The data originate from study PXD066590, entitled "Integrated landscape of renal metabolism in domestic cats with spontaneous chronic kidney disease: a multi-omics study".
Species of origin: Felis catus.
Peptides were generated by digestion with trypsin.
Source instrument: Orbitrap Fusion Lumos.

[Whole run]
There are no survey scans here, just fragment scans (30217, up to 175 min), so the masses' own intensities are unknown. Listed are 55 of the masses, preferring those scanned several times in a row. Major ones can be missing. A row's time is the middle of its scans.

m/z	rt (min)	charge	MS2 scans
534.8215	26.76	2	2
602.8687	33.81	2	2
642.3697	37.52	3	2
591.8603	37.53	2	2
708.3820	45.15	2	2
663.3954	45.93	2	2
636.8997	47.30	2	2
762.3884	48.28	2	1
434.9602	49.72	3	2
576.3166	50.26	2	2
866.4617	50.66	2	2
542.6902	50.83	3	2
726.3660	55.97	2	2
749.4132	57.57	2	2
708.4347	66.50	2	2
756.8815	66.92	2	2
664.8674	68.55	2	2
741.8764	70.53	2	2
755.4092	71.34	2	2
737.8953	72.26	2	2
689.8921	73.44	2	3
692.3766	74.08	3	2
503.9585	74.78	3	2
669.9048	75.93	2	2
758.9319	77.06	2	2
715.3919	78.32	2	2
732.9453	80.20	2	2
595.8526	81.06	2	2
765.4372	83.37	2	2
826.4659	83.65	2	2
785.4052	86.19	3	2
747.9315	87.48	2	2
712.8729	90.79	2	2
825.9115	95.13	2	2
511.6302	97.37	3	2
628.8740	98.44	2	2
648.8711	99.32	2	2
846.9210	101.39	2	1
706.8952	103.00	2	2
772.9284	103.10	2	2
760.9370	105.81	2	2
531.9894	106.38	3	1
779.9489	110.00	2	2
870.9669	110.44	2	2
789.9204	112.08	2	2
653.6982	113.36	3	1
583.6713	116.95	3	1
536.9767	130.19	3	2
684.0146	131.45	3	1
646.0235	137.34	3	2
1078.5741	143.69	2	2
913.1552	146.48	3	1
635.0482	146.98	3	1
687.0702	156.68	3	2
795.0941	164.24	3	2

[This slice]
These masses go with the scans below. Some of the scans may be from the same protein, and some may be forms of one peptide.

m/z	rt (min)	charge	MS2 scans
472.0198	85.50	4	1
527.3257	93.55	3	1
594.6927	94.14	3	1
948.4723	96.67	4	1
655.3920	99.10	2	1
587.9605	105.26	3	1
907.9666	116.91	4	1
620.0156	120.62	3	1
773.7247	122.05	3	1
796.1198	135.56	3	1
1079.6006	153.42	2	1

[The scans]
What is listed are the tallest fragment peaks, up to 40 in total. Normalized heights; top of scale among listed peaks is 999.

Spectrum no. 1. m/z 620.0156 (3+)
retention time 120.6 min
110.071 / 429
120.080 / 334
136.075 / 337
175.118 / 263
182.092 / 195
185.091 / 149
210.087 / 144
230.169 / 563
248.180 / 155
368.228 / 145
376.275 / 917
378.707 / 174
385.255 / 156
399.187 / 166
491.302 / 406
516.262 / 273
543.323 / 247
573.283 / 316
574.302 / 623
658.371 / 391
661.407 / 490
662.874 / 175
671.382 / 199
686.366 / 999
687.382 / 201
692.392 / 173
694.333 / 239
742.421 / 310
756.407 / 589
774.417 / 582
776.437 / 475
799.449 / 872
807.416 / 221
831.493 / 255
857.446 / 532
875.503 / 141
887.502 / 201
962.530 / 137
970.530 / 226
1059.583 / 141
Top candidate: (+229.16)-GNDGLLPSVDGIDK(+229.16) - 99%
From: Cordon-bleu ubiquitin-like domain-containing protein (COBLL1, A0ABI7ZK83)
Fragment matches:
110.071 / 429 = ?
120.080 / 334 = ?
136.075 / 337 = ?
175.118 / 263 = ?
182.092 / 195 = ?
185.091 / 149 = ?
210.087 / 144 = ?
230.169 / 563 = intact tag
248.180 / 155 = ?
368.228 / 145 = ?
376.275 / 917 = y_1
378.707 / 174 = ?
385.255 / 156 = ?
399.187 / 166 = internal-PSVD
491.302 / 406 = y_2
516.262 / 273 = b_3
543.323 / 247 = ?
573.283 / 316 = b_4
574.302 / 623 = ?
658.371 / 391 = a_5
661.407 / 490 = y_4
662.874 / 175 = ?
671.382 / 199 = ?
686.366 / 999 = b_5
687.382 / 201 = ?
692.392 / 173 = ?
694.333 / 239 = ?
742.421 / 310 = ?
756.407 / 589 = ?
774.417 / 582 = ?
776.437 / 475 = y_5
799.449 / 872 = b_6
807.416 / 221 = ?
831.493 / 255 = ?
857.446 / 532 = ?
875.503 / 141 = y_6
887.502 / 201 = ?
962.530 / 137 = y_7
970.530 / 226 = ?
1059.583 / 141 = y_8

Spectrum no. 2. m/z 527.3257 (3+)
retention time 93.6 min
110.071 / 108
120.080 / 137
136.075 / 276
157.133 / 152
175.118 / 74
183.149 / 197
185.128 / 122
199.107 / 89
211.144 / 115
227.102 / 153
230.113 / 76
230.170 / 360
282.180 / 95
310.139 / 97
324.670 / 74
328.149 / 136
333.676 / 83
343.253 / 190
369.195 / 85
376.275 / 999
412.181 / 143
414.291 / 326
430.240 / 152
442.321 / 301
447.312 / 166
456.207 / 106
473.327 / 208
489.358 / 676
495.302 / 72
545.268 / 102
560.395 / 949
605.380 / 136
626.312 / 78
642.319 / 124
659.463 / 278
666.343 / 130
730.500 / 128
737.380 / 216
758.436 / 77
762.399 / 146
Top candidate: LAPIPETQAVAIK(+229.16) - 99%
From: Podocalyxin (PODXL, A0ABI7WQR9)
Fragment matches:
110.071 / 108 = ?
120.080 / 137 = ?
136.075 / 276 = ?
157.133 / 152 = a_2
175.118 / 74 = ?
183.149 / 197 = internal-PI-CO
185.128 / 122 = b_2
199.107 / 89 = internal-PE-CO
211.144 / 115 = internal-PI
227.102 / 153 = internal-PE
230.113 / 76 = internal-TQ
230.170 / 360 = intact tag
282.180 / 95 = b_3
310.139 / 97 = internal-PET-H2O
324.670 / 74 = ?
328.149 / 136 = internal-PET
333.676 / 83 = ?
343.253 / 190 = ?
369.195 / 85 = ?
376.275 / 999 = y_1
412.181 / 143 = ?
414.291 / 326 = ?
430.240 / 152 = ?
442.321 / 301 = ?
447.312 / 166 = ?
456.207 / 106 = internal-PETQ
473.327 / 208 = ?
489.358 / 676 = y_2
495.302 / 72 = ?
545.268 / 102 = ?
560.395 / 949 = y_3
605.380 / 136 = ?
626.312 / 78 = internal-PETQAV
642.319 / 124 = ?
659.463 / 278 = y_4
666.343 / 130 = internal-PIPETQ
730.500 / 128 = y_5
737.380 / 216 = ?
758.436 / 77 = ?
762.399 / 146 = ?

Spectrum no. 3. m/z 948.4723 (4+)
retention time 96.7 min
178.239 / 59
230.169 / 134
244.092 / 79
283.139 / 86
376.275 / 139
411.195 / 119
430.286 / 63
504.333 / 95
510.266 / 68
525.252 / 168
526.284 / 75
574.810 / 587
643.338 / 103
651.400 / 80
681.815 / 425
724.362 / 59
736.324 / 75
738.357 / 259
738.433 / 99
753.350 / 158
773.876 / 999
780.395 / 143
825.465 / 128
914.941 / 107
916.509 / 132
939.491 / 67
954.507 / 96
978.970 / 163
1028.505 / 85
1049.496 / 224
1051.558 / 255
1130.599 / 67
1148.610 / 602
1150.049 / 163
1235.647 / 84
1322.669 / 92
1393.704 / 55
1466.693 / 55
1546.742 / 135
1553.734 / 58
Top candidate: (+229.16)-EFHHGPDPTDIAPGQQVQDVASSPPESSFQK(+229.16) - 99%
From: Endoplasmic reticulum protein 44 (ERP44, A0ABI7X669)
Fragment matches:
178.239 / 59 = ?
230.169 / 134 = intact tag
244.092 / 79 = internal-QD
283.139 / 86 = internal-PGQ
376.275 / 139 = y_1
411.195 / 119 = internal-PGQQ
430.286 / 63 = ?
504.333 / 95 = y_2
510.266 / 68 = internal-PGQQV
525.252 / 168 = b_7(2+)
526.284 / 75 = y_7(2+)
574.810 / 587 = y_8(2+)
643.338 / 103 = b_3
651.400 / 80 = y_3
681.815 / 425 = b_10(2+)
724.362 / 59 = ?
736.324 / 75 = ?
738.357 / 259 = b_11(2+)
738.433 / 99 = y_4
753.350 / 158 = ?
773.876 / 999 = b_12(2+)
780.395 / 143 = b_4
825.465 / 128 = y_5
914.941 / 107 = b_15(2+)
916.509 / 132 = ?
939.491 / 67 = ?
954.507 / 96 = y_6
978.970 / 163 = b_16(2+)
1028.505 / 85 = b_17(2+)
1049.496 / 224 = b_7
1051.558 / 255 = y_7
1130.599 / 67 = y_8-H2O
1148.610 / 602 = y_8
1150.049 / 163 = b_19(2+)
1235.647 / 84 = y_9
1322.669 / 92 = y_10
1393.704 / 55 = y_11
1466.693 / 55 = ?
1546.742 / 135 = b_12
1553.734 / 58 = ?

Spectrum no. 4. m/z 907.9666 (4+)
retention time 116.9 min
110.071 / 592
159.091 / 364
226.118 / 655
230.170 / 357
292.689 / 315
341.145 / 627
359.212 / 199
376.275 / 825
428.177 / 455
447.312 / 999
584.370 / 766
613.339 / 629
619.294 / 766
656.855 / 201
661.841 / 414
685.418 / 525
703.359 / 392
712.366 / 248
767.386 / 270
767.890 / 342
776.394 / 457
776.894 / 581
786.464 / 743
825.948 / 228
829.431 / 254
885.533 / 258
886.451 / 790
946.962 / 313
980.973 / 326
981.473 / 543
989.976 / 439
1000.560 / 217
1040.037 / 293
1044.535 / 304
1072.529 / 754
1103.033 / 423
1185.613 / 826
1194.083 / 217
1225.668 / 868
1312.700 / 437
Top candidate: (+229.16)-EMEPLGWIHTQPNESPQLSPQDVTTHAK(+229.16) - 99%
From: MPN domain-containing protein (PRPF8, A0ABI8AJX8)
Fragment matches:
110.071 / 592 = imm. H
159.091 / 364 = imm. W
226.118 / 655 = internal-QP
230.170 / 357 = intact tag
292.689 / 315 = y_3(2+)
341.145 / 627 = internal-PNE
359.212 / 199 = b_1
376.275 / 825 = y_1
428.177 / 455 = internal-PNES
447.312 / 999 = y_2
584.370 / 766 = y_3
613.339 / 629 = y_9(2+)
619.294 / 766 = b_3
656.855 / 201 = y_10(2+)
661.841 / 414 = b_9(2+)
685.418 / 525 = y_4
703.359 / 392 = b_10-H2O(2+)
712.366 / 248 = b_10(2+)
767.386 / 270 = b_11-H2O(2+)
767.890 / 342 = b_11-H2O(2+)+i
776.394 / 457 = b_11(2+)
776.894 / 581 = b_11(2+)+i
786.464 / 743 = y_5
825.948 / 228 = y_13(2+)
829.431 / 254 = b_5
885.533 / 258 = y_6
886.451 / 790 = b_6
946.962 / 313 = ?
980.973 / 326 = b_15-H2O(2+)
981.473 / 543 = b_15-NH3(2+)
989.976 / 439 = b_15(2+)
1000.560 / 217 = y_7
1040.037 / 293 = ?
1044.535 / 304 = a_7
1072.529 / 754 = b_7
1103.033 / 423 = ?
1185.613 / 826 = b_8
1194.083 / 217 = b_19-NH3(2+)
1225.668 / 868 = y_9
1312.700 / 437 = y_10

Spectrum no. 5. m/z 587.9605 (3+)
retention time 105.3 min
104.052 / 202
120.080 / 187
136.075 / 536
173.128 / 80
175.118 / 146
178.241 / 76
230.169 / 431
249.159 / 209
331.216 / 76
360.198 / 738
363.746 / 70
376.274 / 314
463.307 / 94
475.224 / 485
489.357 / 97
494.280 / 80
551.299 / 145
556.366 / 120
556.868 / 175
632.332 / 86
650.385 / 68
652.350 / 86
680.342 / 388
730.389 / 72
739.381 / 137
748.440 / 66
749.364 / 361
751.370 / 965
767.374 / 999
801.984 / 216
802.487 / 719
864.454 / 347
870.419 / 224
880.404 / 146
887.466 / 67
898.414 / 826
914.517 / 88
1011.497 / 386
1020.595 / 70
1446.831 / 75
Top candidate: (+229.16)-TYGESMLYLDGQR - 99%
From: HotDog ACOT-type domain-containing protein (ACOT9, A0ABI7VY20)
Fragment matches:
104.052 / 202 = imm. M
120.080 / 187 = ?
136.075 / 536 = imm. Y
173.128 / 80 = ?
175.118 / 146 = y_1
178.241 / 76 = ?
230.169 / 431 = intact tag
249.159 / 209 = ?
331.216 / 76 = b_1
360.198 / 738 = y_3
363.746 / 70 = ?
376.274 / 314 = ?
463.307 / 94 = ?
475.224 / 485 = y_4
489.357 / 97 = ?
494.280 / 80 = b_2
551.299 / 145 = b_3
556.366 / 120 = ?
556.868 / 175 = ?
632.332 / 86 = ?
650.385 / 68 = ?
652.350 / 86 = a_4
680.342 / 388 = b_4
730.389 / 72 = ?
739.381 / 137 = a_5
748.440 / 66 = ?
749.364 / 361 = b_5-H2O
751.370 / 965 = y_6
767.374 / 999 = b_5
801.984 / 216 = ?
802.487 / 719 = ?
864.454 / 347 = y_7
870.419 / 224 = a_6
880.404 / 146 = b_6-H2O
887.466 / 67 = ?
898.414 / 826 = b_6
914.517 / 88 = ?
1011.497 / 386 = b_7
1020.595 / 70 = ?
1446.831 / 75 = ?

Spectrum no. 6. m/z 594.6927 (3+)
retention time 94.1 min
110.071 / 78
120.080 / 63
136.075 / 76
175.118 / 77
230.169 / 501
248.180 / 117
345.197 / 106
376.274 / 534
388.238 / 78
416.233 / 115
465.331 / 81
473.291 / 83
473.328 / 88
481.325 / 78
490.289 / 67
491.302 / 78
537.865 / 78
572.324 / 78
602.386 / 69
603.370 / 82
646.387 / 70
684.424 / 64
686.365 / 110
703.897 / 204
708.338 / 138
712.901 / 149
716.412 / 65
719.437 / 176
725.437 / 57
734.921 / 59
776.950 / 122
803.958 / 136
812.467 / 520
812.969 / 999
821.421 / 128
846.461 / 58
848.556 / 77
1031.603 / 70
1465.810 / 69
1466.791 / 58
Top candidate: (+229.16)-DAYELLK(+229.16)DK(+229.16) - 99%
From: Podocalyxin (PODXL, A0ABI7WQR9)
Fragment matches:
110.071 / 78 = ?
120.080 / 63 = ?
136.075 / 76 = imm. Y
175.118 / 77 = ?
230.169 / 501 = intact tag
248.180 / 117 = ?
345.197 / 106 = b_1
376.274 / 534 = y_1
388.238 / 78 = a_2
416.233 / 115 = b_2
465.331 / 81 = ?
473.291 / 83 = y_2-H2O
473.328 / 88 = ?
481.325 / 78 = y_4(2+)
490.289 / 67 = ?
491.302 / 78 = y_2
537.865 / 78 = y_5(2+)
572.324 / 78 = ?
602.386 / 69 = y_6(2+)
603.370 / 82 = ?
646.387 / 70 = b_7(2+)
684.424 / 64 = ?
686.365 / 110 = ?
703.897 / 204 = b_8(2+)
708.338 / 138 = b_4
712.901 / 149 = ?
716.412 / 65 = ?
719.437 / 176 = y_8(2+)
725.437 / 57 = ?
734.921 / 59 = ?
776.950 / 122 = ?
803.958 / 136 = ?
812.467 / 520 = ?
812.969 / 999 = ?
821.421 / 128 = b_5
846.461 / 58 = ?
848.556 / 77 = y_3
1031.603 / 70 = ?
1465.810 / 69 = ?
1466.791 / 58 = ?

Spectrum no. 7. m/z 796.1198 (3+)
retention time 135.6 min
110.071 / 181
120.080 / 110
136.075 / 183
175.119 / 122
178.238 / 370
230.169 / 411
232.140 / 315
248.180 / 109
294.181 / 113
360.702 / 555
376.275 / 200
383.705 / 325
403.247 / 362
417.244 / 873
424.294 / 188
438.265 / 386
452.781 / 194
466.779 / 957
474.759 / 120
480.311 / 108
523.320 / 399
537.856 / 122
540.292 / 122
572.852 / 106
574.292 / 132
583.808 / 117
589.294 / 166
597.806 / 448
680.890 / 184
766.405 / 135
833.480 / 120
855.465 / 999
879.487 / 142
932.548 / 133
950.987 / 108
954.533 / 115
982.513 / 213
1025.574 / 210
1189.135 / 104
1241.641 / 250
Top candidate: (+229.16)-AHPQGLVLVTDAVPALGLGN(+0.98)GR with an M+1 precursor - 85%
From: N-acetylglucosamine-6-phosphate deacetylase (GTPBP3, A0ABI7WKQ7)
Fragment matches:
110.071 / 181 = imm. H
120.080 / 110 = ?
136.075 / 183 = ?
175.119 / 122 = y_1
178.238 / 370 = ?
230.169 / 411 = intact tag
232.140 / 315 = y_2
248.180 / 109 = ?
294.181 / 113 = ?
360.702 / 555 = b_5(2+)
376.275 / 200 = ?
383.705 / 325 = ?
403.247 / 362 = ?
417.244 / 873 = b_6(2+)
424.294 / 188 = ?
438.265 / 386 = b_2
452.781 / 194 = ?
466.779 / 957 = b_7(2+)
474.759 / 120 = ?
480.311 / 108 = ?
523.320 / 399 = b_8(2+)
537.856 / 122 = ?
540.292 / 122 = ?
572.852 / 106 = b_9(2+)
574.292 / 132 = y_6
583.808 / 117 = ?
589.294 / 166 = ?
597.806 / 448 = ?
680.890 / 184 = b_11(2+)
766.405 / 135 = ?
833.480 / 120 = b_6
855.465 / 999 = y_9
879.487 / 142 = ?
932.548 / 133 = b_7
950.987 / 108 = ?
954.533 / 115 = y_10
982.513 / 213 = ?
1025.574 / 210 = y_11
1189.135 / 104 = ?
1241.641 / 250 = y_13

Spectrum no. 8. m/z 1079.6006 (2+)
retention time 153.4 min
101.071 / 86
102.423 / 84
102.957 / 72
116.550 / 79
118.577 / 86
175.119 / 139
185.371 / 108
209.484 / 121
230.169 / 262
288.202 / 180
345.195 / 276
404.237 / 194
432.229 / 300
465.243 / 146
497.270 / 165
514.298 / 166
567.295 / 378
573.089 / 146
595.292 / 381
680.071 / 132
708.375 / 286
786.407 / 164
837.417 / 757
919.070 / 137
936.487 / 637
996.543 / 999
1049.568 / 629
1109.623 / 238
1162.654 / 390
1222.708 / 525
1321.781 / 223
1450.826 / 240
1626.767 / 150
Top candidate: (+229.16)-DSYIEVLLPLGSQPELR - 99%
From: HotDog ACOT-type domain-containing protein (ACOT9, A0ABI7VY20)
Fragment matches:
101.071 / 86 = imm. Q
102.423 / 84 = ?
102.957 / 72 = ?
116.550 / 79 = ?
118.577 / 86 = ?
175.119 / 139 = y_1
185.371 / 108 = ?
209.484 / 121 = ?
230.169 / 262 = intact tag
288.202 / 180 = y_2
345.195 / 276 = b_1
404.237 / 194 = a_2
432.229 / 300 = b_2
465.243 / 146 = ?
497.270 / 165 = y_4-NH3
514.298 / 166 = y_4
567.295 / 378 = a_3
573.089 / 146 = ?
595.292 / 381 = b_3
680.071 / 132 = ?
708.375 / 286 = b_4
786.407 / 164 = y_7
837.417 / 757 = b_5
919.070 / 137 = ?
936.487 / 637 = b_6
996.543 / 999 = y_9
1049.568 / 629 = b_7
1109.623 / 238 = y_10
1162.654 / 390 = b_8
1222.708 / 525 = y_11
1321.781 / 223 = y_12
1450.826 / 240 = y_13
1626.767 / 150 = ?

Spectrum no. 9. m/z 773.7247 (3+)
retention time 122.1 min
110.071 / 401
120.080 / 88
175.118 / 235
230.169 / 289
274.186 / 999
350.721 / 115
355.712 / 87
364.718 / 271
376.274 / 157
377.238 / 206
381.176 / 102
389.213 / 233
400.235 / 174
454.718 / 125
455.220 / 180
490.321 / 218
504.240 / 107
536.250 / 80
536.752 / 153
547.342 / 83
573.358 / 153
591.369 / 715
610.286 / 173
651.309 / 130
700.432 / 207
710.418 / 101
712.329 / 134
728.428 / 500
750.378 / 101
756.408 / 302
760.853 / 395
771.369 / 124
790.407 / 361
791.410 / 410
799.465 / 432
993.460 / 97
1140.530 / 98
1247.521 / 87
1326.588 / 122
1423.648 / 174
Top candidate: none found

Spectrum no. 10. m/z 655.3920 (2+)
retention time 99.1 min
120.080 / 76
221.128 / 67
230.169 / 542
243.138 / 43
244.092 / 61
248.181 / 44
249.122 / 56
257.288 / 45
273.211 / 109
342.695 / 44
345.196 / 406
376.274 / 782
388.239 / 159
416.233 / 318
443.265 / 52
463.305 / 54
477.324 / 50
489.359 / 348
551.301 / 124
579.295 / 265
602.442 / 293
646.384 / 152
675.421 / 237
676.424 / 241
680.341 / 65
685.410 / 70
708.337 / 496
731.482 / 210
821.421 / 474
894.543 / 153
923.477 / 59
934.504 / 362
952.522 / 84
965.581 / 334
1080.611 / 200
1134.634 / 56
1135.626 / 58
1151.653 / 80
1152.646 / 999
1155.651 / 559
Relative to scan 6, this peptide measures about 472.29 Da lighter. Shared peaks include that scan's b_1, b_2, b_4, b_5 and y_1.
Top candidate: (+229.16)-DAYELLK(+229.16) - 99%
From: Podocalyxin (PODXL, A0ABI7WQR9)
Fragment matches:
120.080 / 76 = ?
221.128 / 67 = ?
230.169 / 542 = intact tag
243.138 / 43 = ?
244.092 / 61 = ?
248.181 / 44 = ?
249.122 / 56 = ?
257.288 / 45 = ?
273.211 / 109 = ?
342.695 / 44 = ?
345.196 / 406 = b_1
376.274 / 782 = y_1
388.239 / 159 = a_2
416.233 / 318 = b_2
443.265 / 52 = ?
463.305 / 54 = ?
477.324 / 50 = ?
489.359 / 348 = y_2
551.301 / 124 = a_3
579.295 / 265 = b_3
602.442 / 293 = y_3
646.384 / 152 = p-H2O(2+)
675.421 / 237 = ?
676.424 / 241 = ?
680.341 / 65 = a_4
685.410 / 70 = ?
708.337 / 496 = b_4
731.482 / 210 = y_4
821.421 / 474 = b_5
894.543 / 153 = y_5
923.477 / 59 = ?
934.504 / 362 = b_6
952.522 / 84 = ?
965.581 / 334 = y_6
1080.611 / 200 = ?
1134.634 / 56 = ?
1135.626 / 58 = ?
1151.653 / 80 = ?
1152.646 / 999 = ?
1155.651 / 559 = ?

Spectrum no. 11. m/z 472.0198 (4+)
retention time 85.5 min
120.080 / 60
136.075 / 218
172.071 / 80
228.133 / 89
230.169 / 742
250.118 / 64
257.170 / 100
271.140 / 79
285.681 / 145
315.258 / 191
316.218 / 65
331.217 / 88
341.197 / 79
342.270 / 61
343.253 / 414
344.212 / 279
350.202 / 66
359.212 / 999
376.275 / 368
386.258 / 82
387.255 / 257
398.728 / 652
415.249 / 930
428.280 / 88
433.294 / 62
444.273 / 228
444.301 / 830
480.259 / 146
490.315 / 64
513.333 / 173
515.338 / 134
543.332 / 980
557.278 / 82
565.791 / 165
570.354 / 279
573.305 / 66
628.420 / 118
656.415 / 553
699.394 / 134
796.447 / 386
Top candidate: (+229.16)-IEAIVGNYPEGHK(+229.16) - 99%
From: NADH dehydrogenase [ubiquinone] flavoprotein 2, mitochondrial (NDUFV2, A0ABI7WAG3)
Fragment matches:
120.080 / 60 = ?
136.075 / 218 = imm. Y
172.071 / 80 = internal-GN
228.133 / 89 = ?
230.169 / 742 = intact tag
250.118 / 64 = ?
257.170 / 100 = y_2(2+)
271.140 / 79 = internal-VGN
285.681 / 145 = y_3(2+)
315.258 / 191 = a_1
316.218 / 65 = ?
331.217 / 88 = ?
341.197 / 79 = y_4-H2O(2+)
342.270 / 61 = ?
343.253 / 414 = b_1
344.212 / 279 = ?
350.202 / 66 = y_4(2+)
359.212 / 999 = ?
376.275 / 368 = y_1
386.258 / 82 = ?
387.255 / 257 = ?
398.728 / 652 = y_5(2+)
415.249 / 930 = ?
428.280 / 88 = ?
433.294 / 62 = ?
444.273 / 228 = ?
444.301 / 830 = a_2
480.259 / 146 = y_6(2+)
490.315 / 64 = ?
513.333 / 173 = y_2
515.338 / 134 = a_3
543.332 / 980 = b_3
557.278 / 82 = y_8-NH3(2+)
565.791 / 165 = y_8(2+)
570.354 / 279 = y_3
573.305 / 66 = ?
628.420 / 118 = a_4
656.415 / 553 = b_4
699.394 / 134 = y_4
796.447 / 386 = y_5

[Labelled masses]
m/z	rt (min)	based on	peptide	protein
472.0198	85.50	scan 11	(+229.16)-IEAIVGNYPEGHK(+229.16)	NDUFV2
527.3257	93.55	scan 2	LAPIPETQAVAIK(+229.16)	PODXL
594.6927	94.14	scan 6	(+229.16)-DAYELLK(+229.16)DK(+229.16)	PODXL
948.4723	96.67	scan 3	(+229.16)-EFHHGPDPTDIAPGQQVQDVASSPPESSFQK(+229.16)	ERP44
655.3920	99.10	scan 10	(+229.16)-DAYELLK(+229.16)	PODXL
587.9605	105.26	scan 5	(+229.16)-TYGESMLYLDGQR	ACOT9
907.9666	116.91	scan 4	(+229.16)-EMEPLGWIHTQPNESPQLSPQDVTTHAK(+229.16)	PRPF8
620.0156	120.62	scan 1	(+229.16)-GNDGLLPSVDGIDK(+229.16)	COBLL1
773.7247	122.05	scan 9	not assigned	-
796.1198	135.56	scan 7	(+229.16)-AHPQGLVLVTDAVPALGLGN(+0.98)GR with an M+1 precursor	GTPBP3
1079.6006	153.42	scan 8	(+229.16)-DSYIEVLLPLGSQPELR	ACOT9

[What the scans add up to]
- Scans 2, 6 and 10: 3 peptides of Podocalyxin (PODXL, A0ABI7WQR9). These scans cover residues 419-431 and 443-451 of its 578 residues.
- Scans 5 and 8: 2 peptides of HotDog ACOT-type domain-containing protein (ACOT9, A0ABI7VY20). These scans cover residues 95-111 and 418-430 of its 449 residues.